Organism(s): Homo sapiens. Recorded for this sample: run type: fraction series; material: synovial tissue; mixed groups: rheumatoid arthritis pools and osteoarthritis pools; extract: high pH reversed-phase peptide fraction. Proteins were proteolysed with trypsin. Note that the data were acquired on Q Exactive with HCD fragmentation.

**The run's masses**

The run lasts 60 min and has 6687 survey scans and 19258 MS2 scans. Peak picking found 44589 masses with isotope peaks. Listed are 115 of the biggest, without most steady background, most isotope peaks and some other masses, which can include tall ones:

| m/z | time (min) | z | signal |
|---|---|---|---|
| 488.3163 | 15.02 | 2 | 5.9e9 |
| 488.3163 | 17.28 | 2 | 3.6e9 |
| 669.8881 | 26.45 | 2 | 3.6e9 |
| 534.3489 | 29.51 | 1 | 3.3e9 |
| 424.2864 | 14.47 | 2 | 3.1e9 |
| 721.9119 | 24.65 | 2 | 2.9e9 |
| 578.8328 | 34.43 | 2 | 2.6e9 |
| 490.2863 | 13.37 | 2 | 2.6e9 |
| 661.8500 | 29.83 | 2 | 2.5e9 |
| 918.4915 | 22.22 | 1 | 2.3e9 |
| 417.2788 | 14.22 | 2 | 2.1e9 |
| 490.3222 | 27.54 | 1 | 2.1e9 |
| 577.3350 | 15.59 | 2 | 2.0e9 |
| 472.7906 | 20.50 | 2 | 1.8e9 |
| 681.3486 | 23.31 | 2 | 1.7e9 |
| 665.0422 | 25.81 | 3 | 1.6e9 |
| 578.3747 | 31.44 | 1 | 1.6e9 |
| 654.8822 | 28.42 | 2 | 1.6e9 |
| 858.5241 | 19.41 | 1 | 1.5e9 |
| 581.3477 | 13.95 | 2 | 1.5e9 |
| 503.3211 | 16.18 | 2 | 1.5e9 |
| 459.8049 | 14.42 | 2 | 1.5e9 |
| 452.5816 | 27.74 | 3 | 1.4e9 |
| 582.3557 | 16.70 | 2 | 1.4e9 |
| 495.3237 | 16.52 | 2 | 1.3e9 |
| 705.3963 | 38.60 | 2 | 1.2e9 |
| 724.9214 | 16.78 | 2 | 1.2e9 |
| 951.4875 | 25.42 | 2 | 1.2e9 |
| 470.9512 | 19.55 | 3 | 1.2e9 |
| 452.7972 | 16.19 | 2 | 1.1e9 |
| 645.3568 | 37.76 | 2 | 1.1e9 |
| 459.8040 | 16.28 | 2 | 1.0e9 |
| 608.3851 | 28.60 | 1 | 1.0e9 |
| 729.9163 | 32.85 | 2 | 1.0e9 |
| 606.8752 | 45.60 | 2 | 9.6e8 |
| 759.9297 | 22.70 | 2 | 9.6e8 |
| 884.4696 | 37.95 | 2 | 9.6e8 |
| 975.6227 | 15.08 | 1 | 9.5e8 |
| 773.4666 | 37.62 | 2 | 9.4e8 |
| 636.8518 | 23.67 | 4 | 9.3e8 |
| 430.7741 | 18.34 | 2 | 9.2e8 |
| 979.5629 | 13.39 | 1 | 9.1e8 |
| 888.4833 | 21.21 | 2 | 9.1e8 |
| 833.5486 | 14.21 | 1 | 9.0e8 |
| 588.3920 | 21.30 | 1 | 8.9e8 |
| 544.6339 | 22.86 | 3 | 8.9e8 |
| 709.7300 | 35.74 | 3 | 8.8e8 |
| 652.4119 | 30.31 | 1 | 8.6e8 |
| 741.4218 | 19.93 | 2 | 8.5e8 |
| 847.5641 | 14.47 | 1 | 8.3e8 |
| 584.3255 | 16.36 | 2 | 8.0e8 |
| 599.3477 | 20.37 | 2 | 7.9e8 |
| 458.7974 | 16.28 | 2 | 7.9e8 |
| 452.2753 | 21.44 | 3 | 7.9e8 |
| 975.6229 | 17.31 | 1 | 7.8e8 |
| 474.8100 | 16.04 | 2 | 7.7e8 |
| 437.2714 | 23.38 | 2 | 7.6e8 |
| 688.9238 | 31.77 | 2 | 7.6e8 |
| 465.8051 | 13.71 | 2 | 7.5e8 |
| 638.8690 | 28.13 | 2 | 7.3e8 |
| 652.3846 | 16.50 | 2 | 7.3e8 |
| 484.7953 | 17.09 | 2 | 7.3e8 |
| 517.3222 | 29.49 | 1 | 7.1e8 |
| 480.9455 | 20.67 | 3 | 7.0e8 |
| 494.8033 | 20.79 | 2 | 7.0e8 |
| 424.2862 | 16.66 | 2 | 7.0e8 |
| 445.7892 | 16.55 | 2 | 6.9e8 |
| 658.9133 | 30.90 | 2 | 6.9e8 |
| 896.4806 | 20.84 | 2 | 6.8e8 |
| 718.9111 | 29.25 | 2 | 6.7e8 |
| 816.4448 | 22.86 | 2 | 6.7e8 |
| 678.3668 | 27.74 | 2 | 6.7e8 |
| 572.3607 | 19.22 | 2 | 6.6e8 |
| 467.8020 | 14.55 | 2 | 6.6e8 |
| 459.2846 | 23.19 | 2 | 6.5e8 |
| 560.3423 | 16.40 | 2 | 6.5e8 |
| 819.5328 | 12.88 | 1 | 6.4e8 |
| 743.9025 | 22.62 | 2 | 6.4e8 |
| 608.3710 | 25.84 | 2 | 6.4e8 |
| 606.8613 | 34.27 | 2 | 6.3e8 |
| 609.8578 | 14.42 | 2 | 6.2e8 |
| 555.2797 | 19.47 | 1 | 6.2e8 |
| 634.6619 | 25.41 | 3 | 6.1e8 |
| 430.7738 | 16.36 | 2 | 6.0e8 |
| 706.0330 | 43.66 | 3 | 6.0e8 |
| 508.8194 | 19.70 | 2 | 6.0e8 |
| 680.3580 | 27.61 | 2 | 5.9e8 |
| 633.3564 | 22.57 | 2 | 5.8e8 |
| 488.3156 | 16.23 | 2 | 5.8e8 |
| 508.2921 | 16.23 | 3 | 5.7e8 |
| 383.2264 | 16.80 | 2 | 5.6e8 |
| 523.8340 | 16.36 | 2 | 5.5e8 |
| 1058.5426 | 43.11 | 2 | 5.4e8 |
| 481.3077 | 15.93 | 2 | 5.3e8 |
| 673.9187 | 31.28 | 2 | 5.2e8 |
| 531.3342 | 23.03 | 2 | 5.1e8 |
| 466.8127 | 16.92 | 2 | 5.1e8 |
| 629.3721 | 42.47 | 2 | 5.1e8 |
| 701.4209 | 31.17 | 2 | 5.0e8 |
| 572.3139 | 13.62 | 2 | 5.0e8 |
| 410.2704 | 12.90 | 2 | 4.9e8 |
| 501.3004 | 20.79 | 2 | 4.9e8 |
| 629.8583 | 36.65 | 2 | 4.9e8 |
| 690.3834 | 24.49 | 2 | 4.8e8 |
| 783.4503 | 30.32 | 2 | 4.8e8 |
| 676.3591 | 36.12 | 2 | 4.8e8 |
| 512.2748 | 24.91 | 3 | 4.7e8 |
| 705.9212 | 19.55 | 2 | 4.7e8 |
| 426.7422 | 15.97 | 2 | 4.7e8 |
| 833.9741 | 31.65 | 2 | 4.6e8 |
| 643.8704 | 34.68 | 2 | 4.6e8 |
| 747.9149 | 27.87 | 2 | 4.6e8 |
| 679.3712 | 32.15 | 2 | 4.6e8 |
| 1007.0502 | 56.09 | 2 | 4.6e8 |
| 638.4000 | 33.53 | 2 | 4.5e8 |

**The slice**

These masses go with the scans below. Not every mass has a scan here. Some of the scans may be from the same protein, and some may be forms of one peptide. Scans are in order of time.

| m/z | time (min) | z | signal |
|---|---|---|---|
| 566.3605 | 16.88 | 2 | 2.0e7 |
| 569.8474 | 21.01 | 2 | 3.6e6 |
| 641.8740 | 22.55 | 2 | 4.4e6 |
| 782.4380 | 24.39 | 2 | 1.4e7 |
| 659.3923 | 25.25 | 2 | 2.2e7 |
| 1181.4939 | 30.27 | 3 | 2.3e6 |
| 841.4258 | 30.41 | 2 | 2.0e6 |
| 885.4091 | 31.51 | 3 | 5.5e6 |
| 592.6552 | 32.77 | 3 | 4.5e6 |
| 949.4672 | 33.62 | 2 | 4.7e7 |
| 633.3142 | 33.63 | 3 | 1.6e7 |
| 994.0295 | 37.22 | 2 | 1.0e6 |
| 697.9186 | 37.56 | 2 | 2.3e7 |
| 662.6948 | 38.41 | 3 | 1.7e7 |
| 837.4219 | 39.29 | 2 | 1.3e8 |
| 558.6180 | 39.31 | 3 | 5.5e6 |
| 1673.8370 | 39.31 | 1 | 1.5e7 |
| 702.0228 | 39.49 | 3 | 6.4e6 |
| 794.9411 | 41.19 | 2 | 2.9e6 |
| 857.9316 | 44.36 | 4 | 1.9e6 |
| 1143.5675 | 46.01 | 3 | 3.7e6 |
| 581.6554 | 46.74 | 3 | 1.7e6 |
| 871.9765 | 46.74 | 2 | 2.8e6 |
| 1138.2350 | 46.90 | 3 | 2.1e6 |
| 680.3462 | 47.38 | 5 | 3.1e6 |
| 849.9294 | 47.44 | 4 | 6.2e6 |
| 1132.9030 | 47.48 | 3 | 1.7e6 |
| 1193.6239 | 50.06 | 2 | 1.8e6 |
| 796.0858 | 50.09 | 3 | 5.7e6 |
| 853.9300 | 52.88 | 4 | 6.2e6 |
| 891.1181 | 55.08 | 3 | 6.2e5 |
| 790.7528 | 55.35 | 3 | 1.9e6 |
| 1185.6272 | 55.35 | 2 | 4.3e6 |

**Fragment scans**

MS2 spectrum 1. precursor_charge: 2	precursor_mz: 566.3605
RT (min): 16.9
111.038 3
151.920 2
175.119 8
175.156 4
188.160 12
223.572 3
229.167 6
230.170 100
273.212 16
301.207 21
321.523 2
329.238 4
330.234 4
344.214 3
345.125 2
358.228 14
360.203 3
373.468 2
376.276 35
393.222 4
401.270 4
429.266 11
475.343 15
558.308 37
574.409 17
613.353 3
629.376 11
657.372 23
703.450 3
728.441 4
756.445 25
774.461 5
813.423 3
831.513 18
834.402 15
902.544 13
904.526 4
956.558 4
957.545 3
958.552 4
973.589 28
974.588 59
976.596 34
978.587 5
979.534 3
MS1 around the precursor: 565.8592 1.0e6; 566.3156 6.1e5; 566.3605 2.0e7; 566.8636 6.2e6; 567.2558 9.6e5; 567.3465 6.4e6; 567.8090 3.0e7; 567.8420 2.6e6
Best hit: [TMT6plex]-AGAEVVK[TMT6plex] (confidence 99%)
Ion assignments: 230.170 (tag ion); 558.308 (b4); 376.276 (y1); 756.445 (b6); 657.372 (b5); 301.207 (b1); 831.513 (y6); 574.409 (y3); 273.212 (a1); 475.343 (y2); 358.228 (b2); 429.266 (b3); 629.376 (a5); 330.234 (a2); 401.270 (a3); 703.450 (y4)

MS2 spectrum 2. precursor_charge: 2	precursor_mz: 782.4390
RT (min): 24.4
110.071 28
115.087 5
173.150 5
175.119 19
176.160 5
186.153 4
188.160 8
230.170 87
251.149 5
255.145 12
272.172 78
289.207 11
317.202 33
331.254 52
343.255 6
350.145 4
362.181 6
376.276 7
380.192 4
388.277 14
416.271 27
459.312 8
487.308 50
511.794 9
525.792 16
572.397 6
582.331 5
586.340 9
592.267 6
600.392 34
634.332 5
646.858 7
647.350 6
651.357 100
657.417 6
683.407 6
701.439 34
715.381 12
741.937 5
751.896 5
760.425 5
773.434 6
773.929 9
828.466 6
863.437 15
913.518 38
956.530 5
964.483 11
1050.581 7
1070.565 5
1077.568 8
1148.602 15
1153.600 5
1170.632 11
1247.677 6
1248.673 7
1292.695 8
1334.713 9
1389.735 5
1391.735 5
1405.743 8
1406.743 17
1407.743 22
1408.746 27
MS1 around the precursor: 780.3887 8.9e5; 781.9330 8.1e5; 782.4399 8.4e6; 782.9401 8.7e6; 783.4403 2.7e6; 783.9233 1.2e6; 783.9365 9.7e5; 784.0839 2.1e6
Best hit: [TMT6plex]-SVAITPDHLEPR (confidence 99%)
Ion assignments: 651.357 (y5); 230.170 (tag ion); 272.172 (y2); 487.308 (b3); 913.518 (b7); 701.439 (b5); 600.392 (b4); 317.202 (b1); 110.071 (Imm-H); 416.271 (b2); 175.119 (y1); 525.792 (b8^2); 863.437 (y7); 1148.602 (y10); 388.277 (a2); 255.145 (y2-NH3); 289.207 (a1); 964.483 (y8); 773.929 (precursor-NH3^2); 1292.695 (b10); 1077.568 (y9); 459.312 (a3); 646.858 (b10^2); 1050.581 (b8); 1248.673 (y11 13C); 362.181 (int(HLE-H2O)); 1247.677 (y11); 773.434 (precursor-H2O^2); 572.397 (a4); 634.332 (y5-NH3); 251.149 (int(HL)); 582.331 (b9^2); 380.192 (int(HLE)); 350.145 (int(PDH))

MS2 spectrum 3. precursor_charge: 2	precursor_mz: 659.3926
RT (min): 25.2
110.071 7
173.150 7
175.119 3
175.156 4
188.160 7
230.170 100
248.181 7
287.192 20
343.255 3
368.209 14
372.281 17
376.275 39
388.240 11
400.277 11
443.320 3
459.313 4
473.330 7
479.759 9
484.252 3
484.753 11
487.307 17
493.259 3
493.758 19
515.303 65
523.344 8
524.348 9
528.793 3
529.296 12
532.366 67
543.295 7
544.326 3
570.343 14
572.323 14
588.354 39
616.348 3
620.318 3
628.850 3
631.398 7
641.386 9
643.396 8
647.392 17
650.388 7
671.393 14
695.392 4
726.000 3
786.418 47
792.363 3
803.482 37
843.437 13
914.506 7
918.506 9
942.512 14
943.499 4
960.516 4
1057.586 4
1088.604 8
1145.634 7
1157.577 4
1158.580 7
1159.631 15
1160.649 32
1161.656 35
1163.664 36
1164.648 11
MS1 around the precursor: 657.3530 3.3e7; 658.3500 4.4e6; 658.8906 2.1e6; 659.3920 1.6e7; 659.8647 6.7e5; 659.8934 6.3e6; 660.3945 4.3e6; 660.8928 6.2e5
Best hit: [TMT6plex]-GIDGVDGVK[TMT6plex] (confidence 99%)
Ion assignments: 230.170 (tag ion); 532.366 (y3); 515.303 (b3); 786.418 (b6); 376.275 (y1); 803.482 (y6); 287.192 (b1); 647.392 (y4); 372.281 (a2); 487.307 (a3); 671.393 (b5); 572.323 (b4); 942.512 (b8); 843.437 (b7); 400.277 (b2); 918.506 (y7); 643.396 (a5); 650.388 (precursor-H2O^2); 544.326 (a4)

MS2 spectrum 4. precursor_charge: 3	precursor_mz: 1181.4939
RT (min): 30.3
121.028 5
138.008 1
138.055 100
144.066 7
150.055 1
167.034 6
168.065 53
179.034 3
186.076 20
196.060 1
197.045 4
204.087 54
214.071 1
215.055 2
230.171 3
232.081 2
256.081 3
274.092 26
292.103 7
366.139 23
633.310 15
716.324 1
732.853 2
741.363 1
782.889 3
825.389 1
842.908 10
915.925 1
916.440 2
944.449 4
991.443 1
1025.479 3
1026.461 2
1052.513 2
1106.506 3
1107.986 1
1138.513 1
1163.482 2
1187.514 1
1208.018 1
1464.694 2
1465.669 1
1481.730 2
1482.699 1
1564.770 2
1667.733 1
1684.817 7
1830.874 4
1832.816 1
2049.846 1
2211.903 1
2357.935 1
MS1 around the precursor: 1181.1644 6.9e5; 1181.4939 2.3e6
Best hit: [TMT6plex]-N[Glycan:HexNAc4Hex5Fuc1NeuAc1]FTAADWGQSR with an M+1 precursor (confidence 90%)
Ion assignments: 138.055 (ox HexNAc fragment); 204.087 (ox HexNAc); 168.065 (ox HexNAc-2H2O); 274.092 (ox NeuAc-H2O); 366.139 (ox HexHexNAc); 186.076 (ox HexNAc-H2O); 633.310 (y5); 842.908 (Y1^2); 292.103 (ox NeuAc); 1684.817 (Y1); 144.066 (ox HexNAc fragment); 944.449 (Y2^2); 1830.874 (Y1+Fuc); 1025.479 (Y3^2); 1106.506 (Y4^2); 230.171 (tag ion); 1481.730 (Y0); 741.363 (Y0^2); 915.925 (Y1+Fuc^2); 1187.514 (Y5^2); 991.443 (y9); 1138.513 (y10)

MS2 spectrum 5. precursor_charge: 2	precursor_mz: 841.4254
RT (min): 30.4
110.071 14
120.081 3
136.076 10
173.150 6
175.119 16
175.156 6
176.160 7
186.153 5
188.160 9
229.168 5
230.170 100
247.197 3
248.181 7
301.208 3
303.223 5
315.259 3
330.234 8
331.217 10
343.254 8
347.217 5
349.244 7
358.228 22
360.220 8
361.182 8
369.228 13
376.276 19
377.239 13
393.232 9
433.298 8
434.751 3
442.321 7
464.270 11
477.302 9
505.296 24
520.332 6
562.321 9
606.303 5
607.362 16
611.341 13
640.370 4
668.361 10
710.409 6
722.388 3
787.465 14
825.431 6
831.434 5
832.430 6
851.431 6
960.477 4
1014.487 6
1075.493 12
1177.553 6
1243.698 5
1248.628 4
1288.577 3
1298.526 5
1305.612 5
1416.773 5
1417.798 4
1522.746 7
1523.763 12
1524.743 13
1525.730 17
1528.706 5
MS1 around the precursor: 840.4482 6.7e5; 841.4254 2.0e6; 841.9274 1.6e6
Best hit: [TMT6plex]-FQYYEDSSGK[TMT6plex] (confidence 99%)
Ion assignments: 230.170 (tag ion); 505.296 (b2); 376.276 (y1); 607.362 (y4); 377.239 (b1); 1075.493 (b6); 668.361 (b3); 136.076 (Imm-Y); 477.302 (a2); 433.298 (y2); 349.244 (a1); 851.431 (y6); 832.430 (precursor-H2O^2); 520.332 (y3); 1177.553 (y8); 1014.487 (y7); 1305.612 (y9); 640.370 (a3); 960.477 (b5); 1288.577 (b9-H2O); 722.388 (y5); 120.081 (Imm-F)

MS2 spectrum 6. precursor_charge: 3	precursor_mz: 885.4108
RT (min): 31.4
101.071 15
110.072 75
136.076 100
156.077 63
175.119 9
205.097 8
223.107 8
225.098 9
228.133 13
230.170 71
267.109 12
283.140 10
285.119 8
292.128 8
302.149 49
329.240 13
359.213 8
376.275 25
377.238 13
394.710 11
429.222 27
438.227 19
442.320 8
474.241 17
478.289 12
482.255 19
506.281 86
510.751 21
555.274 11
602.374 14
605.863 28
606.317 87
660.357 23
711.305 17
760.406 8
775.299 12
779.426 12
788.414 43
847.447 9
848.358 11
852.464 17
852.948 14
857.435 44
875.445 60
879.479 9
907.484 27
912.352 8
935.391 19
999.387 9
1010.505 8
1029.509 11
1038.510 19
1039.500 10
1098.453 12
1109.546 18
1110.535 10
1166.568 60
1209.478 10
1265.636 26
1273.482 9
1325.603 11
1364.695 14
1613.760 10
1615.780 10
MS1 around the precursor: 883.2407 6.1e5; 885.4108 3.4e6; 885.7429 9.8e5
Best hit: [TMT6plex]-FEPGQSYAGVVQYSHSQM[Oxidation]QEH (confidence 99%)
Ion assignments: 136.076 (Imm-Y); 506.281 (b2); 110.072 (Imm-H); 230.170 (tag ion); 156.077 (y1); 1166.568 (b9); 875.445 (b6); 857.435 (b6-H2O); 788.414 (b5); 1265.636 (b10); 660.357 (b4); 1038.510 (b7); 935.391 (y8-CH4SO); 1109.546 (b8); 711.305 (y6-CH4SO); 101.071 (Imm-Q); 1364.695 (b11); 228.133 (int(VQ)); 377.238 (b1); 267.109 (y2-H2O); 1098.453 (y9-CH4SO); 478.289 (a2); 775.299 (y6); 1039.500 (b17-NH3^2); 283.140 (int(PGQ)); 847.447 (a6); 999.387 (y8); 1273.482 (y10-NH3); 225.098 (int(SH)); 285.119 (y2); 292.128 (int(QY))

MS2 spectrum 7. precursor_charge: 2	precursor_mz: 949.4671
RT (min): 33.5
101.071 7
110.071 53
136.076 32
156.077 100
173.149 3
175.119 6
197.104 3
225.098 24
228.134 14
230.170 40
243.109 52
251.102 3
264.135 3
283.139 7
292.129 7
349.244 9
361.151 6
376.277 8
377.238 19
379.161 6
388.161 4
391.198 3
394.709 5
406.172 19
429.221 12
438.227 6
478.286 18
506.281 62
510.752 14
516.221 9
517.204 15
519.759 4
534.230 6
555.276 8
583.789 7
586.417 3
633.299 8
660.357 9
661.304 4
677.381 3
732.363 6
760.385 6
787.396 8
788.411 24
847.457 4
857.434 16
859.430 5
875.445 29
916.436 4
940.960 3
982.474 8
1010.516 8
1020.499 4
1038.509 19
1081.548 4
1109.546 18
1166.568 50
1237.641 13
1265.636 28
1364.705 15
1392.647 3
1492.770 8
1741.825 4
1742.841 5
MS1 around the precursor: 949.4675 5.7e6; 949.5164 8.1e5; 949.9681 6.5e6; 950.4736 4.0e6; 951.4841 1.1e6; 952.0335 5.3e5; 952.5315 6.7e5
Compared with scan 6, this peptide measures about 756.29 Da lighter. The peaks in common include scan 6's b5, b6, b7, b8, b9, b10, b11 and y1.
Best hit: [TMT6plex]-FEPGQSYAGVVQYSH (confidence 99%)
Ion assignments: 156.077 (y1); 506.281 (b2); 110.071 (Imm-H); 243.109 (y2); 1166.568 (b9); 230.170 (tag ion); 136.076 (Imm-Y); 875.445 (b6); 1265.636 (b10); 788.411 (b5); 225.098 (y2-H2O); 377.238 (b1); 406.172 (y3); 1038.509 (b7); 478.286 (a2); 1109.546 (b8); 857.434 (b6-H2O); 517.204 (y4-NH3); 1364.705 (b11); 228.134 (int(VQ)); 1237.641 (a10); 516.221 (y4-H2O); 660.357 (b4); 349.244 (a1); 1492.770 (b12); 633.299 (y5); 1010.516 (a7); 283.139 (int(PGQ)); 101.071 (Imm-Q); 292.129 (int(QY)); 534.230 (y4); 379.161 (int(QSY)); 361.151 (int(QSY-H2O)); 732.363 (y6); 388.161 (y3-H2O); 1020.499 (b7-H2O); 1081.548 (a8); 1392.647 (y13); 940.960 (precursor-NH3^2); 391.198 (int(VQY)); 264.135 (int(QY-CO)); 251.102 (int(SY))

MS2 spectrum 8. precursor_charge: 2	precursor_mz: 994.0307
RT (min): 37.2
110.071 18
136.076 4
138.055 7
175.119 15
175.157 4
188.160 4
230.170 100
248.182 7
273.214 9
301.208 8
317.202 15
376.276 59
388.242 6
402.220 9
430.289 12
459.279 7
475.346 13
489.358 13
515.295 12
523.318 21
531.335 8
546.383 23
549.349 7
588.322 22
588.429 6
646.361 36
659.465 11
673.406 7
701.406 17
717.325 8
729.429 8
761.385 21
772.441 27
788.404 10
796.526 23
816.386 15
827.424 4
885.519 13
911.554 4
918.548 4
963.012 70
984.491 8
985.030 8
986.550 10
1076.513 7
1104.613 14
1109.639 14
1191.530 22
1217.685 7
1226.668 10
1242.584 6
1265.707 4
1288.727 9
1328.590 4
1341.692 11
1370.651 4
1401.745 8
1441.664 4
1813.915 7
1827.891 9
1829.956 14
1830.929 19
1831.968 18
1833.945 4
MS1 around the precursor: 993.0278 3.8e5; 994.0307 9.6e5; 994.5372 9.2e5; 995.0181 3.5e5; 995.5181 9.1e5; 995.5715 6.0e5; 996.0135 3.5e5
Best hit: [TMT6plex]-SLTN[Deamidated]DWEDHLAVK[TMT6plex] (confidence 99%)
Ion assignments: 230.170 (tag ion); 376.276 (y1); 646.361 (b4); 796.526 (y5); 546.383 (y3); 1191.530 (b8); 761.385 (b5); 110.071 (Imm-H); 317.202 (b1); 475.346 (y2); 430.289 (b2); 659.465 (y4); 1341.692 (y9); 1226.668 (y8); 985.030 (precursor-H2O^2); 531.335 (b3); 1076.513 (b7); 1441.664 (b10); 1328.590 (b9); 827.424 (y12-NH3^2); 911.554 (y6)

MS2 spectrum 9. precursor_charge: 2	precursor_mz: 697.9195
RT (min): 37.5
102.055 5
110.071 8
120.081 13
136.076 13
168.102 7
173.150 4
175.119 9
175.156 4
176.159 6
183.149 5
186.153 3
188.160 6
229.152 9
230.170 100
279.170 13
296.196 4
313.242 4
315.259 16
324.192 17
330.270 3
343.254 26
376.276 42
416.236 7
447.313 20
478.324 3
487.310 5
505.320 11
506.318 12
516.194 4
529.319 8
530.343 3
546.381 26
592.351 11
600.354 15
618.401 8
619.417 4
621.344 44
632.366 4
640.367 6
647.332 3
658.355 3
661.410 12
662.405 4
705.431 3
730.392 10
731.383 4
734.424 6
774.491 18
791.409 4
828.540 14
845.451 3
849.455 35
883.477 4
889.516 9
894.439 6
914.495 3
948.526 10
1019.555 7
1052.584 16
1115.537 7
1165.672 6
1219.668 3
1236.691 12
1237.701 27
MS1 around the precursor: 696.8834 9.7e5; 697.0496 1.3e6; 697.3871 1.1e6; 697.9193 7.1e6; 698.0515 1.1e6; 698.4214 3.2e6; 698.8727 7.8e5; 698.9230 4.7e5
Best hit: [TMT6plex]-LYDIDVAK[TMT6plex] (confidence 99%)
Ion assignments: 230.170 (tag ion); 621.344 (b3); 376.276 (y1); 849.455 (b5); 343.254 (b1); 546.381 (y3); 447.313 (y2); 774.491 (y5); 315.259 (a1); 1052.584 (y7); 136.076 (Imm-Y); 661.410 (y4); 506.318 (b2); 948.526 (b6); 889.516 (y6); 1019.555 (b7); 734.424 (b4); 478.324 (a2)

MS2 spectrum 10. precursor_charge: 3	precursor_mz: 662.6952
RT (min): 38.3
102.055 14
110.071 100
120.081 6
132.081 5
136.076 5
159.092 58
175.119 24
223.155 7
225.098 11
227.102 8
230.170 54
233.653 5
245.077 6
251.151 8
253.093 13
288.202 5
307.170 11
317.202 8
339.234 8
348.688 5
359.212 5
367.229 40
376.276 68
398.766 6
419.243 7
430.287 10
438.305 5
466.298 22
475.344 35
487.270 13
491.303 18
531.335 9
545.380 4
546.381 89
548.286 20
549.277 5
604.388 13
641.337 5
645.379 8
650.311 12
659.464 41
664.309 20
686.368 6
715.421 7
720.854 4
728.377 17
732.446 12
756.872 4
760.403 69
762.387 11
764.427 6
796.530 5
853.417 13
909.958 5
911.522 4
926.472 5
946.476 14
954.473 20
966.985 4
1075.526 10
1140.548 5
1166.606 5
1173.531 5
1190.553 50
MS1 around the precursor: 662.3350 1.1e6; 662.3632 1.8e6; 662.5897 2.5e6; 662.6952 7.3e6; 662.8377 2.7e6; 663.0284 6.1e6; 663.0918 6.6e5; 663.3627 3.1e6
Compared with scan 8, the neutral mass is about 0.98 Da lighter. Shared peaks include scan 8's b1, b2, b3, y1, y2, y3, y4 and y5. Shifted by that mass: scan 8's b4 to 645.379, b5 to 760.403, b7 to 1075.526, b8 to 1190.553.
Best hit: [TMT6plex]-SLTNDWEDHLAVK[TMT6plex] (confidence 99%)
Ion assignments: 110.071 (Imm-H); 546.381 (y3); 760.403 (b5); 376.276 (y1); 159.092 (Imm-W); 230.170 (tag ion); 1190.553 (b8); 659.464 (y4); 475.344 (y2); 664.309 (b9^2); 728.377 (y10^2); 102.055 (Imm-E); 946.476 (b6); 253.093 (int(DH)); 225.098 (int(DH-CO)); 430.287 (b2); 1075.526 (b7); 531.335 (b3); 645.379 (b4); 251.151 (int(HL)); 317.202 (b1); 223.155 (int(HL-CO)); 398.766 (y5^2); 245.077 (int(ED)); 796.530 (y5); 1173.531 (b8-NH3); 720.854 (b10^2)

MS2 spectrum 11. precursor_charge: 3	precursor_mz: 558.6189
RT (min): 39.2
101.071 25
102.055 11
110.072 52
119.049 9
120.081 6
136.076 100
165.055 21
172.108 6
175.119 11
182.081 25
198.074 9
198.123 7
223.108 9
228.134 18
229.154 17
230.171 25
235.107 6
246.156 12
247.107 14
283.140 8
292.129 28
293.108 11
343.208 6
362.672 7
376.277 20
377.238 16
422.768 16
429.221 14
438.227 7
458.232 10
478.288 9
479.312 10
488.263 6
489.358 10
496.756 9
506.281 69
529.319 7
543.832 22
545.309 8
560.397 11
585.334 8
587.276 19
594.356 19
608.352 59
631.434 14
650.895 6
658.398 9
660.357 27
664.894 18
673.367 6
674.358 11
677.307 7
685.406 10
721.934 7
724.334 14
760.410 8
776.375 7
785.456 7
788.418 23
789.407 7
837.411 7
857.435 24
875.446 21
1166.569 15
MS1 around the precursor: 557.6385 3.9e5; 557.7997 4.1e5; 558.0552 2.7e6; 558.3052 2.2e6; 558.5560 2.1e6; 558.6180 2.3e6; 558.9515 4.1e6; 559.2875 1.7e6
Relative to scan 7, this peptide measures about 224.08 Da lighter. The peaks in common include that scan's b1, b2, b4, b5, b6 and b9. Shifted by that mass: scan 7's y3 to 182.081 (y1 here).
Best hit: [TMT6plex]-FEPGQSYAGVVQY (confidence 99%)
Ion assignments: 136.076 (Imm-Y); 506.281 (b2); 292.129 (y2-H2O); 660.357 (b4); 182.081 (y1); 230.171 (tag ion); 101.071 (Imm-Q); 857.435 (b6-H2O); 788.418 (b5); 875.446 (b6); 228.134 (int(AGV)); 377.238 (b1); 1166.569 (b9); 102.055 (Imm-E); 478.288 (a2); 283.140 (int(PGQ)); 120.081 (Imm-F)

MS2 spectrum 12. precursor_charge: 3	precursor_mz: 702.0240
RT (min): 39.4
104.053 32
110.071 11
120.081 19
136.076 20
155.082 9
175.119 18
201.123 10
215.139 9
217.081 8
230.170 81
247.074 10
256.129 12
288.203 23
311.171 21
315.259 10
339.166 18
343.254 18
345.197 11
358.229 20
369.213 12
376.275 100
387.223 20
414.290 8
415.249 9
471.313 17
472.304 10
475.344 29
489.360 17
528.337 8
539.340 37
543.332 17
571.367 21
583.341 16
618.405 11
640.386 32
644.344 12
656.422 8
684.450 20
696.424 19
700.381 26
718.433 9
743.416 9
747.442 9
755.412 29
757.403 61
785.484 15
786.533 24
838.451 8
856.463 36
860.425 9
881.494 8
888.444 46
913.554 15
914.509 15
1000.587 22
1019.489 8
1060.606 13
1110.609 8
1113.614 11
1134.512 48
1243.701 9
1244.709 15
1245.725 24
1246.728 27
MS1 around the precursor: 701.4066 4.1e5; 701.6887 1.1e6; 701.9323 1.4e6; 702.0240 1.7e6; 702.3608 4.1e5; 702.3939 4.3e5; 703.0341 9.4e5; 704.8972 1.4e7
Best hit: unidentified

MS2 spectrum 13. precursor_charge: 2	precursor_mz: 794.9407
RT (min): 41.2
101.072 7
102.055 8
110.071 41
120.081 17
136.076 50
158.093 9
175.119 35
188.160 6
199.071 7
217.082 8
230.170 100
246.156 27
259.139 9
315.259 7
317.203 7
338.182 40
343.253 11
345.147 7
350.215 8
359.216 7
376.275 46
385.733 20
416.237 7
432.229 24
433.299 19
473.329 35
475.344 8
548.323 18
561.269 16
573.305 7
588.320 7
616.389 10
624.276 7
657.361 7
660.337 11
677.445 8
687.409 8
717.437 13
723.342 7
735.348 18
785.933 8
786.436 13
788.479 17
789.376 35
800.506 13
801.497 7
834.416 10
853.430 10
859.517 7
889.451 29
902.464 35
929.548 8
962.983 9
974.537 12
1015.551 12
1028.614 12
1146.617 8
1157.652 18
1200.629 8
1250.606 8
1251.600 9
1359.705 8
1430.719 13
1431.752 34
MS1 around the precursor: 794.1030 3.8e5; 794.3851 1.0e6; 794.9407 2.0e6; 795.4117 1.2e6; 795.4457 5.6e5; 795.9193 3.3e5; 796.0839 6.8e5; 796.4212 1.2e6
Best hit: [TMT6plex]-SDEVEIIQGLTR (confidence 99%)
Ion assignments: 230.170 (tag ion); 902.464 (b6); 175.119 (y1); 789.376 (b5); 432.229 (b2); 1157.652 (y10); 561.269 (b3); 786.436 (precursor-NH3^2); 800.506 (y7); 1015.551 (b7); 1028.614 (y9); 660.337 (b4); 158.093 (y1-NH3); 259.139 (y2-NH3); 929.548 (y8); 785.933 (precursor-H2O^2); 1200.629 (b9); 102.055 (Imm-E); 687.409 (y6); 317.203 (b1); 101.072 (Imm-Q)

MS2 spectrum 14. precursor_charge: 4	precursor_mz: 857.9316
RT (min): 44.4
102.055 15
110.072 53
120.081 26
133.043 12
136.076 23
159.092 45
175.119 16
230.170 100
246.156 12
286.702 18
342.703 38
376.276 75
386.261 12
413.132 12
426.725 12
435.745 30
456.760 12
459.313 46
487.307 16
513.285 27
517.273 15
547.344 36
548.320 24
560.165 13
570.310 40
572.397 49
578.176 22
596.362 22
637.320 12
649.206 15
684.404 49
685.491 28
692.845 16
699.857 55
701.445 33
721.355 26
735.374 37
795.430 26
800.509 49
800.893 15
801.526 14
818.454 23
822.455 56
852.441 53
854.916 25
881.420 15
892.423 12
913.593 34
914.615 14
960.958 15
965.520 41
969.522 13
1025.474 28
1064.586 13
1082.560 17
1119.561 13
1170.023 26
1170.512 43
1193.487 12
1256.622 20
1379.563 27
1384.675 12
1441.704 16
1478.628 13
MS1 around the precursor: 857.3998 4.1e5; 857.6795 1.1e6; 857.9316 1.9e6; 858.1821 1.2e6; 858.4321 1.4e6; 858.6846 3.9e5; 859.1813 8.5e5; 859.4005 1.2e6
Best hit: [TMT6plex]-GPEGPQGPP[Oxidation]GHQGPP[Oxidation]GPDEC[Carbamidomethyl]EILDIIM[Oxidation]K[TMT6plex] (confidence 35%)
Ion assignments: 230.170 (tag ion); 376.276 (y1); 110.072 (Imm-H); 852.441 (b7); 572.397 (y3-CH4SO); 800.509 (y5-CH4SO); 459.313 (y2-CH4SO); 570.310 (b4); 913.593 (y6-CH4SO); 1025.474 (b19^2); 513.285 (b3); 1170.023 (b21^2); 795.430 (b6); 721.355 (b13^2); 854.916 (b16^2); 1256.622 (b11); 692.845 (b12^2); 1441.704 (b13); 960.958 (b18^2); 102.055 (Imm-E); 1119.561 (b10); 1384.675 (b12); 133.043 (Imm-C(cam))

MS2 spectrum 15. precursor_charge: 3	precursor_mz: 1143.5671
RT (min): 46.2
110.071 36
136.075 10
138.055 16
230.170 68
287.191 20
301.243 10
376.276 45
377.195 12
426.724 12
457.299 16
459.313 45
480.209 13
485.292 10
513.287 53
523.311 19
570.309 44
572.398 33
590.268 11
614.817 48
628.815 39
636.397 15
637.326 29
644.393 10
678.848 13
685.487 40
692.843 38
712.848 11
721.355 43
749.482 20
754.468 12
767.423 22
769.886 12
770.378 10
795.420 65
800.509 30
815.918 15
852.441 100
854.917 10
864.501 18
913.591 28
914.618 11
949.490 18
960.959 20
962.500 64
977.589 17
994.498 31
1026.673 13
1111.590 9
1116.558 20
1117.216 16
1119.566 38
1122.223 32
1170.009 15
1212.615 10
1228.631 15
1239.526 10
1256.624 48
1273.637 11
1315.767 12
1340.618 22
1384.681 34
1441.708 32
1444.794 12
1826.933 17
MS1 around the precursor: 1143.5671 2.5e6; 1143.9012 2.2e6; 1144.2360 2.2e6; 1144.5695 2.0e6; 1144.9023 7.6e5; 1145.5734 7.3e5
Best hit: [TMT6plex]-GPEGPQGPP[Oxidation]GHQGPP[Oxidation]GPDEC[Carbamidomethyl]EILDIIM[Oxidation]K[TMT6plex] (confidence 70%)
Ion assignments: 852.441 (b7); 230.170 (tag ion); 795.420 (b6); 962.500 (y15-CH4SO^2); 513.287 (b3); 1256.624 (b11); 459.313 (y2-CH4SO); 376.276 (y1); 570.309 (b4); 721.355 (b13^2); 628.815 (b11^2); 692.843 (b12^2); 1119.566 (b10); 110.071 (Imm-H); 1384.681 (b12); 572.398 (y3-CH4SO); 1441.708 (b13); 994.498 (y15^2); 800.509 (y5-CH4SO); 913.591 (y6-CH4SO); 767.423 (a6); 1340.618 (b24^2); 749.482 (y4); 960.959 (b18^2); 287.191 (b1); 523.311 (y2); 864.501 (y5); 949.490 (b8); 1826.933 (y14-CH4SO); 977.589 (y6); 1170.009 (b21^2); 1228.631 (a11); 636.397 (y3); 480.209 (int(PP[Oxidation]GPD)); 1026.673 (y7-CH4SO); 1444.794 (y10-CH4SO); 769.886 (b14^2); 712.848 (b13-NH3^2); 590.268 (int(PP[Oxidation]GHQG)); 854.917 (b16^2); 485.292 (a3)

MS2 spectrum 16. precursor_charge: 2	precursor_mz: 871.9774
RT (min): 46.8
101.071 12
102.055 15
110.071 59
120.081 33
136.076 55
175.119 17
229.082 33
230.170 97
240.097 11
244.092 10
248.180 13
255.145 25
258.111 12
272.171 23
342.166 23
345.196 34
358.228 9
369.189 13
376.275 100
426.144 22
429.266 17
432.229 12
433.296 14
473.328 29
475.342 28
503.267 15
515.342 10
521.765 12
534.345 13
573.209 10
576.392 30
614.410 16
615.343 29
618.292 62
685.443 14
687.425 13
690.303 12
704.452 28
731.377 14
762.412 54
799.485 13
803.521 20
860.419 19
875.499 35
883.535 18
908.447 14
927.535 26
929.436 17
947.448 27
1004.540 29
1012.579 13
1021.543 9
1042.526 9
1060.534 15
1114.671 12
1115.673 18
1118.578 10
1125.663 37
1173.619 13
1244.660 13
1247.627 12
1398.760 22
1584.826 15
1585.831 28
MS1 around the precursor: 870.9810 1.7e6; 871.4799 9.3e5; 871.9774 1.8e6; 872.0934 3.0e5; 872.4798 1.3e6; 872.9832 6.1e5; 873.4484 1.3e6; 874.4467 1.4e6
Best hit: [TMT6plex]-DSADIESILALNPR (confidence 99%)
Ion assignments: 230.170 (tag ion); 618.292 (b4); 1125.663 (y10); 345.196 (b1); 947.448 (b7); 255.145 (y2-NH3); 272.171 (y2); 1398.760 (y13); 860.419 (b6); 883.535 (y8); 175.119 (y1); 929.436 (b7-H2O); 1060.534 (b8); 102.055 (Imm-E); 503.267 (b3); 731.377 (b5); 1173.619 (b9); 1012.579 (y9); 369.189 (y3-NH3); 1244.660 (b10); 432.229 (b2); 1042.526 (b8-H2O)

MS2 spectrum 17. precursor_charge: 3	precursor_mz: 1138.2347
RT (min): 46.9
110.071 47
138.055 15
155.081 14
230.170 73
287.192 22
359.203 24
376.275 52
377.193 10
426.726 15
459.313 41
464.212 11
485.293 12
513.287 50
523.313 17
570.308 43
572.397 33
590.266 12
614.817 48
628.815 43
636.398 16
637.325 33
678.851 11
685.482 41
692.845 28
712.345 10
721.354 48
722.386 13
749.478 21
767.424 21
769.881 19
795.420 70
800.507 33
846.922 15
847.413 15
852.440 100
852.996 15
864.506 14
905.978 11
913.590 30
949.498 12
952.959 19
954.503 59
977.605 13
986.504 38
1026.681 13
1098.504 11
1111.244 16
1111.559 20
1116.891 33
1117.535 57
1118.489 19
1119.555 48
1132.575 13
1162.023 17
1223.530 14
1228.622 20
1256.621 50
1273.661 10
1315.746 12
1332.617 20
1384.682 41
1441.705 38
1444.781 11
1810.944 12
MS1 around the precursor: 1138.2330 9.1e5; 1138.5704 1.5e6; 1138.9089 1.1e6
Best hit: [TMT6plex]-GPEGPQGPP[Oxidation]GHQGPPGPDEC[Carbamidomethyl]EILDIIM[Oxidation]K[TMT6plex] (confidence 70%)
Ion assignments: 852.440 (b7); 230.170 (tag ion); 795.420 (b6); 954.503 (y15-CH4SO^2); 376.275 (y1); 1256.621 (b11); 513.287 (b3); 721.354 (b13^2); 1119.555 (b10); 110.071 (Imm-H); 628.815 (b11^2); 570.308 (b4); 459.313 (y2-CH4SO); 1384.682 (b12); 685.482 (y4-CH4SO); 986.504 (y15^2); 1441.705 (b13); 572.397 (y3-CH4SO); 800.507 (y5-CH4SO); 913.590 (y6-CH4SO); 692.845 (b12^2); 287.192 (b1); 749.478 (y4); 767.424 (a6); 1228.622 (a11); 1332.617 (b24^2); 769.881 (b14^2); 952.959 (b18^2); 523.313 (y2); 1162.023 (b21^2); 636.398 (y3); 846.922 (b16^2); 155.081 (int(GP)); 864.506 (y5); 1026.681 (y7-CH4SO); 1810.944 (y14-CH4SO); 485.293 (a3); 949.498 (b8); 1315.746 (y9-CH4SO); 590.266 (int(PP[Oxidation]GHQG)); 464.212 (int(PPGPD)); 712.345 (b13-H2O^2)

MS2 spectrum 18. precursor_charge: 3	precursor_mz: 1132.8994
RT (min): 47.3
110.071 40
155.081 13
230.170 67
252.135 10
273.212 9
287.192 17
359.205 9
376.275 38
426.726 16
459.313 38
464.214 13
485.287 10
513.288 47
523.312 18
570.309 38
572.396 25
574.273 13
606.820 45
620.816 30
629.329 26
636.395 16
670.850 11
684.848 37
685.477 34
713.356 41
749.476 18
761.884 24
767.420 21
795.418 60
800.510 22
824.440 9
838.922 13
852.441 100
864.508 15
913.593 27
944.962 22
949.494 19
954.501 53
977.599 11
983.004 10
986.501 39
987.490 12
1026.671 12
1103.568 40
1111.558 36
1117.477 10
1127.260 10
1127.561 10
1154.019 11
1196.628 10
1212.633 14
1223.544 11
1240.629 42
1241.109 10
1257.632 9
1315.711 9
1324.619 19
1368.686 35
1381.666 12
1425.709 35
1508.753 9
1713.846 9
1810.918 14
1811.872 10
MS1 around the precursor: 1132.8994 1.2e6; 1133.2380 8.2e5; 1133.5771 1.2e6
Best hit: [TMT6plex]-GPEGPQGPPGHQGPPGPDEC[Carbamidomethyl]EILDIIM[Oxidation]K[TMT6plex] (confidence 99%)
Ion assignments: 852.441 (b7); 230.170 (tag ion); 795.418 (b6); 954.501 (y15-CH4SO^2); 513.288 (b3); 1240.629 (b11); 713.356 (b13^2); 110.071 (Imm-H); 1103.568 (b10); 986.501 (y15^2); 376.275 (y1); 459.313 (y2-CH4SO); 570.309 (b4); 684.848 (b12^2); 1425.709 (b13); 1368.686 (b12); 685.477 (y4-CH4SO); 620.816 (b11^2); 913.593 (y6-CH4SO); 572.396 (y3-CH4SO); 761.884 (b14^2); 800.510 (y5-CH4SO); 944.962 (b18^2); 767.420 (a6); 1324.619 (b24^2); 949.494 (b8); 523.312 (y2); 749.476 (y4); 287.192 (b1); 636.395 (y3); 864.508 (y5); 1212.633 (a11); 838.922 (b16^2); 574.273 (int(PPGHQG)); 464.214 (int(PPGPD)); 155.081 (int(GP)); 1026.671 (y7-CH4SO); 1154.019 (b21^2); 977.599 (y6); 252.135 (int(GPP))

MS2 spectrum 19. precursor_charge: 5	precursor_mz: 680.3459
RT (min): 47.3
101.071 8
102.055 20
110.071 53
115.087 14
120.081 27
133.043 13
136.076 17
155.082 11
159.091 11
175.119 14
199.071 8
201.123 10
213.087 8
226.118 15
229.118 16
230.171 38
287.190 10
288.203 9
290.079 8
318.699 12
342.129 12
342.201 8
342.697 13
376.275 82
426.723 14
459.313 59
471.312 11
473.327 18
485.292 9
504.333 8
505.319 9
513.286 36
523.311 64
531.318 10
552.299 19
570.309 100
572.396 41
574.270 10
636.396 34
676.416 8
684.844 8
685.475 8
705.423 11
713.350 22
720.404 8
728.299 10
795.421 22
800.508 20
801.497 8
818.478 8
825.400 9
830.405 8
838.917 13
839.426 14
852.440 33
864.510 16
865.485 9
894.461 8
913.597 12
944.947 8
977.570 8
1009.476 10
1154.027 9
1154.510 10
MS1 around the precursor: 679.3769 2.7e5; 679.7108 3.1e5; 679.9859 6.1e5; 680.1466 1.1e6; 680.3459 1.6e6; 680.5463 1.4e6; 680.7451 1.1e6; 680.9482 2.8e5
Best hit: [TMT6plex]-GPEGPQGPPGHQGPPGPDEC[Carbamidomethyl]EILDIIM[Oxidation]K[TMT6plex] with an M+1 precursor (confidence 99%)
Ion assignments: 570.309 (b4); 376.275 (y1); 523.311 (y2); 459.313 (y2-CH4SO); 110.071 (Imm-H); 572.396 (y3-CH4SO); 230.171 (tag ion); 513.286 (b3); 636.396 (y3); 852.440 (b7); 795.421 (b6); 713.350 (b13^2); 102.055 (Imm-E); 800.508 (y5-CH4SO); 552.299 (b4-H2O); 864.510 (y5); 229.118 (int(LD)); 226.118 (int(PQ)); 839.426 (b16^2 13C); 133.043 (Imm-C(cam)); 838.917 (b16^2); 318.699 (y3^2); 342.129 (int(PDE)); 913.597 (y6-CH4SO); 155.082 (int(GP)); 1009.476 (b19^2); 201.123 (int(LD-CO)); 574.270 (int(PPGHQG)); 287.190 (b1); 485.292 (a3); 1154.027 (b21^2); 685.475 (y4-CH4SO); 101.071 (Imm-Q); 290.079 (int(EC[Carbamidomethyl])); 213.087 (int(PD)); 342.201 (int(ILD)); 944.947 (b18^2); 830.405 (b16-NH3^2); 684.844 (b12^2)

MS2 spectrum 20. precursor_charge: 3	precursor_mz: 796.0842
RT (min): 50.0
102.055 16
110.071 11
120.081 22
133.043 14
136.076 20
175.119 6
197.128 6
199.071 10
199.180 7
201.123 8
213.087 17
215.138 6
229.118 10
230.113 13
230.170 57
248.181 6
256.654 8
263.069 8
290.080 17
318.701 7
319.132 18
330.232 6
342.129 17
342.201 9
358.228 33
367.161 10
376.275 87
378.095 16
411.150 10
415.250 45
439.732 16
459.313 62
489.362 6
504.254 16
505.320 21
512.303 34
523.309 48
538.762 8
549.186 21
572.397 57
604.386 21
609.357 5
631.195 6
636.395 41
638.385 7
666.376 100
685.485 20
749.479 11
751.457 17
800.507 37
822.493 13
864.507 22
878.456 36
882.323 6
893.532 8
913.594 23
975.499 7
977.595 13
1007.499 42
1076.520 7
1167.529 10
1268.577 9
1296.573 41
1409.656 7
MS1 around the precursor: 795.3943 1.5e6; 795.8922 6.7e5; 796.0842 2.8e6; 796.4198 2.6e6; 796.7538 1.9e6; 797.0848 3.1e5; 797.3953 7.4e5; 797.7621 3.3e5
Relative to scan 18, the neutral mass is about 1010.45 Da lighter. Recurring here: scan 18's y1, y2, y3, y4, y5 and y6.
Best hit: [TMT6plex]-QGPPGPDEC[Carbamidomethyl]EILDIIM[Oxidation]K[TMT6plex] (confidence 99%)
Ion assignments: 666.376 (b5); 376.275 (y1); 459.313 (y2-CH4SO); 572.397 (y3-CH4SO); 230.170 (tag ion); 523.309 (y2); 415.250 (b2); 1007.499 (b8); 636.395 (y3); 1296.573 (b10); 800.507 (y5-CH4SO); 878.456 (b7); 512.303 (b3); 358.228 (b1); 913.594 (y6-CH4SO); 864.507 (y5); 685.485 (y4-CH4SO); 213.087 (int(PD)); 290.080 (int(EC[Carbamidomethyl])); 342.129 (int(PDE)); 102.055 (Imm-E); 133.043 (Imm-C(cam)); 977.595 (y6); 749.479 (y4); 367.161 (int(PGPD)); 229.118 (int(LD)); 1167.529 (b9); 342.201 (int(ILD)); 1268.577 (a10); 201.123 (int(LD-CO)); 638.385 (a5); 1409.656 (b11); 318.701 (y3^2); 330.232 (a1); 609.357 (b4)

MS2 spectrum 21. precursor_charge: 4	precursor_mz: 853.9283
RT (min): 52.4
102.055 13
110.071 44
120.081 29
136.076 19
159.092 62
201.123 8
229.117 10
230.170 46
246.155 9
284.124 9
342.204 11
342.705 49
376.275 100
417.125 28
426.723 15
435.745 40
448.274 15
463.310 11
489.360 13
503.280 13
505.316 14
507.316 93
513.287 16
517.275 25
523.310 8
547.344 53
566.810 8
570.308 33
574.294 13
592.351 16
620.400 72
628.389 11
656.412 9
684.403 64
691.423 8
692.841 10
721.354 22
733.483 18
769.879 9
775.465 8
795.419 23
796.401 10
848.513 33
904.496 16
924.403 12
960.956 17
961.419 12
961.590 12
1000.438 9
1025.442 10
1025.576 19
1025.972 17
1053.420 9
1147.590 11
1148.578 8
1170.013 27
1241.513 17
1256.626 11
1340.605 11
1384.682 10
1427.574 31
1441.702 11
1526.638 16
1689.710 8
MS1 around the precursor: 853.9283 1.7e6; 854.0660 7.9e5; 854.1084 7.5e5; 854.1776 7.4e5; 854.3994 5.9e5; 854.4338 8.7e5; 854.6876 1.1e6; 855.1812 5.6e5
Relative to scan 18, the neutral mass is about 16.01 Da heavier. Recurring here: that scan's b3, b4, b6 and y1. Shifted by that mass, divided by the ion's charge: that scan's b11 to 1256.626, b12 to 1384.682, b12^2 to 692.841, b13 to 1441.702, b13^2 to 721.354.
Best hit: [TMT6plex]-GPEGPQGPP[Oxidation]GHQGPP[Oxidation]GPDEC[Carbamidomethyl]EILDIIMK[TMT6plex] (confidence 65%)
Ion assignments: 376.275 (y1); 507.316 (y2); 620.400 (y3); 230.170 (tag ion); 110.071 (Imm-H); 848.513 (y5); 570.308 (b4); 1170.013 (b21^2); 795.419 (b6); 721.354 (b13^2); 733.483 (y4); 960.956 (b18^2); 513.287 (b3); 102.055 (Imm-E); 961.590 (y6); 1256.626 (b11); 1441.702 (b13); 1340.605 (b24^2); 342.204 (int(ILD)); 1384.682 (b12); 692.841 (b12^2); 229.117 (int(LD)); 284.124 (int(PEG)); 769.879 (b14^2); 201.123 (int(LD-CO))

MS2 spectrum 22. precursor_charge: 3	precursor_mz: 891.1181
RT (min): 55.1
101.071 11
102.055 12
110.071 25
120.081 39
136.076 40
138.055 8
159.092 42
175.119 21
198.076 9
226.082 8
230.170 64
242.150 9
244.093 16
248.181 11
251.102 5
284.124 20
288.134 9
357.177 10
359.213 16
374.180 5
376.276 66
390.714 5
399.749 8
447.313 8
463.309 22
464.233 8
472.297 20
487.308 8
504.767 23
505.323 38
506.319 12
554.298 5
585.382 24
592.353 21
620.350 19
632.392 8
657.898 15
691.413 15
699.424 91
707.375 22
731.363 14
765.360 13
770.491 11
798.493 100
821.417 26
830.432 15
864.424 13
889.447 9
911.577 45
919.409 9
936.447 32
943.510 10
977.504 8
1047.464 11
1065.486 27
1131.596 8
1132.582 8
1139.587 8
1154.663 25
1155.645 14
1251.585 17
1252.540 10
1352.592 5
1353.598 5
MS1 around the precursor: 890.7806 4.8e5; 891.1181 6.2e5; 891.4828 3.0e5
Best hit: [TMT6plex]-ELLNVIQDYTWEDNSDEK[TMT6plex] with an M+2 precursor (confidence 99%)
Ion assignments: 798.493 (b5); 699.424 (b4); 376.276 (y1); 230.170 (tag ion); 911.577 (b6); 159.092 (Imm-W); 136.076 (Imm-Y); 505.323 (y2); 936.447 (y6); 1065.486 (y7); 821.417 (y5); 1154.663 (b8); 585.382 (b3); 707.375 (y4); 472.297 (b2); 620.350 (y3); 244.093 (int(QD)); 359.213 (b1); 102.055 (Imm-E); 101.071 (Imm-Q); 357.177 (int(IQD)); 242.150 (int(IQ)); 288.134 (int(TW)); 487.308 (y2-H2O)

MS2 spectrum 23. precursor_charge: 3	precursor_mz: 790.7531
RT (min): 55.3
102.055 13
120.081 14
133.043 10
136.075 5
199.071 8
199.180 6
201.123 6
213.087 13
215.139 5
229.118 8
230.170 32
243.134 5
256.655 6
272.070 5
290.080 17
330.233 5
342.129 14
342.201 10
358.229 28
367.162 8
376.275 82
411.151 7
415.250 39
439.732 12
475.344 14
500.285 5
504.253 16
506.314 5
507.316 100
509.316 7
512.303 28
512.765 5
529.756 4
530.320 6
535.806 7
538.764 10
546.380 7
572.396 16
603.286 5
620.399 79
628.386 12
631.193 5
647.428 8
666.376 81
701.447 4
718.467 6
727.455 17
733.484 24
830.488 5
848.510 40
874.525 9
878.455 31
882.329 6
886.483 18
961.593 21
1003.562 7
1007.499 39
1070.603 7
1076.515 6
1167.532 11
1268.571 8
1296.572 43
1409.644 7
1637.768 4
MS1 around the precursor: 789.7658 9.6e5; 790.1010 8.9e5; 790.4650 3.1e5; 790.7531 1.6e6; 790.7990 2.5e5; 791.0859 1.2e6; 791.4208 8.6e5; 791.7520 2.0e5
Against scan 20, the neutral mass is about 15.99 Da lighter. Recurring here: that scan's b3, b5, b7, b8, b9, b10, b11 and y1. Shifted by that mass: that scan's y2 to 507.316, y3 to 620.399, y4 to 733.484, y5 to 848.510, y6 to 961.593.
Best hit: [TMT6plex]-QGPPGPDEC[Carbamidomethyl]EILDIIMK[TMT6plex] (confidence 99%)
Ion assignments: 507.316 (y2); 376.275 (y1); 666.376 (b5); 620.399 (y3); 1296.572 (b10); 848.510 (y5); 415.250 (b2); 1007.499 (b8); 230.170 (tag ion); 878.455 (b7); 512.303 (b3); 358.229 (b1); 733.484 (y4); 961.593 (y6); 290.080 (int(EC[Carbamidomethyl])); 342.129 (int(PDE)); 102.055 (Imm-E); 213.087 (int(PD)); 1167.532 (b9); 342.201 (int(ILD)); 133.043 (Imm-C(cam)); 367.162 (int(PGPD)); 229.118 (int(LD)); 1268.571 (a10); 1409.644 (b11); 201.123 (int(LD-CO)); 330.233 (a1); 215.139 (int(EI-CO)); 243.134 (int(EI)); 272.070 (int(EC[Carbamidomethyl]-H2O)); 1637.768 (b13)

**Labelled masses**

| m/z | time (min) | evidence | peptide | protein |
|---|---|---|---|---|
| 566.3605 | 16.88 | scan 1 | [TMT6plex]-AGAEVVK[TMT6plex] | YARS1 |
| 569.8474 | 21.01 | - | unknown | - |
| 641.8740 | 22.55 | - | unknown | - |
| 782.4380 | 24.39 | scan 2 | [TMT6plex]-SVAITPDHLEPR | COL6A1 |
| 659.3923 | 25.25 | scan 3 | [TMT6plex]-GIDGVDGVK[TMT6plex] | COL6A1 |
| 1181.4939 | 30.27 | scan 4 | [TMT6plex]-N[Glycan:HexNAc4Hex5Fuc1NeuAc1]FTAADWGQSR with an M+1 precursor | COL6A1 |
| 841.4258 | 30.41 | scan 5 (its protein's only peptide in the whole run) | [TMT6plex]-FQYYEDSSGK[TMT6plex] | ITGB3 (rests on one peptide) |
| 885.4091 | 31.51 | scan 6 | [TMT6plex]-FEPGQSYAGVVQYSHSQM[Oxidation]QEH | COL6A1 |
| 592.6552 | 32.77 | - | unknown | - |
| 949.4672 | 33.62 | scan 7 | [TMT6plex]-FEPGQSYAGVVQYSH | COL6A1 |
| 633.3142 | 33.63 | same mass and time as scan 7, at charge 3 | [TMT6plex]-FEPGQSYAGVVQYSH | COL6A1 |
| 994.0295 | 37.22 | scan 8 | [TMT6plex]-SLTN[Deamidated]DWEDHLAVK[TMT6plex] | HSP90AA1 (or a close relative) |
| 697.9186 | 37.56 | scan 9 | [TMT6plex]-LYDIDVAK[TMT6plex] | RPL23A |
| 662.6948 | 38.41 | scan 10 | [TMT6plex]-SLTNDWEDHLAVK[TMT6plex] | HSP90AA1 (or a close relative) |
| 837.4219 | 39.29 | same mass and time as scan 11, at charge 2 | [TMT6plex]-FEPGQSYAGVVQY | COL6A1 |
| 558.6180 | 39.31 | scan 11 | [TMT6plex]-FEPGQSYAGVVQY | COL6A1 |
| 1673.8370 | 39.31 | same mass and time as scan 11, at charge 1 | [TMT6plex]-FEPGQSYAGVVQY | COL6A1 |
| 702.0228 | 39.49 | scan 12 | unknown | - |
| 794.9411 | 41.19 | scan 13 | [TMT6plex]-SDEVEIIQGLTR | COL6A1 |
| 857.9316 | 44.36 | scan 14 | [TMT6plex]-GPEGPQGPP[Oxidation]GHQGPP[Oxidation]GPDEC[Carbamidomethyl]EILDIIM[Oxidation]K[TMT6plex] (only a guess) | COL6A1, if the peptide is right |
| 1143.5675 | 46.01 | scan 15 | [TMT6plex]-GPEGPQGPP[Oxidation]GHQGPP[Oxidation]GPDEC[Carbamidomethyl]EILDIIM[Oxidation]K[TMT6plex] (uncertain) | COL6A1, if the peptide is right |
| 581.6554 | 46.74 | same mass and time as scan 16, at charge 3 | [TMT6plex]-DSADIESILALNPR | DPYD |
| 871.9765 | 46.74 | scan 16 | [TMT6plex]-DSADIESILALNPR | DPYD |
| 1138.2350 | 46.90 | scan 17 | [TMT6plex]-GPEGPQGPP[Oxidation]GHQGPPGPDEC[Carbamidomethyl]EILDIIM[Oxidation]K[TMT6plex] (uncertain) | COL6A1, if the peptide is right |
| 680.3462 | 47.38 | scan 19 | [TMT6plex]-GPEGPQGPPGHQGPPGPDEC[Carbamidomethyl]EILDIIM[Oxidation]K[TMT6plex] with an M+1 precursor | COL6A1 |
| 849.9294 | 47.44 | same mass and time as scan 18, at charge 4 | [TMT6plex]-GPEGPQGPPGHQGPPGPDEC[Carbamidomethyl]EILDIIM[Oxidation]K[TMT6plex] | COL6A1 |
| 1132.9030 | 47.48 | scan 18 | [TMT6plex]-GPEGPQGPPGHQGPPGPDEC[Carbamidomethyl]EILDIIM[Oxidation]K[TMT6plex] | COL6A1 |
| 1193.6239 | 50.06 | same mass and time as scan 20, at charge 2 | [TMT6plex]-QGPPGPDEC[Carbamidomethyl]EILDIIM[Oxidation]K[TMT6plex] | COL6A1 |
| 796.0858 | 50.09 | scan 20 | [TMT6plex]-QGPPGPDEC[Carbamidomethyl]EILDIIM[Oxidation]K[TMT6plex] | COL6A1 |
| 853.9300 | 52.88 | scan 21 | [TMT6plex]-GPEGPQGPP[Oxidation]GHQGPP[Oxidation]GPDEC[Carbamidomethyl]EILDIIMK[TMT6plex] (uncertain) | COL6A1, if the peptide is right |
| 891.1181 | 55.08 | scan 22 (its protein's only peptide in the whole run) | [TMT6plex]-ELLNVIQDYTWEDNSDEK[TMT6plex] with an M+2 precursor | VPS35L (rests on one peptide) |
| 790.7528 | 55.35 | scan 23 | [TMT6plex]-QGPPGPDEC[Carbamidomethyl]EILDIIMK[TMT6plex] | COL6A1 |
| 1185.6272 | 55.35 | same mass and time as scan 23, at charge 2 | [TMT6plex]-QGPPGPDEC[Carbamidomethyl]EILDIIMK[TMT6plex] | COL6A1 |

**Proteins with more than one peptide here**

- Scans 2, 3, 4, 6, 7, 11, 13, 18, 19, 20 and 23: 9 peptides of Collagen alpha-1(VI) chain (COL6A1, P12109). These scans cover residues 94-105, 188-199, 212-222, 326-334, 575-602 and 653-673 of its 1028 residues. Scans 14, 15, 17 and 21 may belong here too.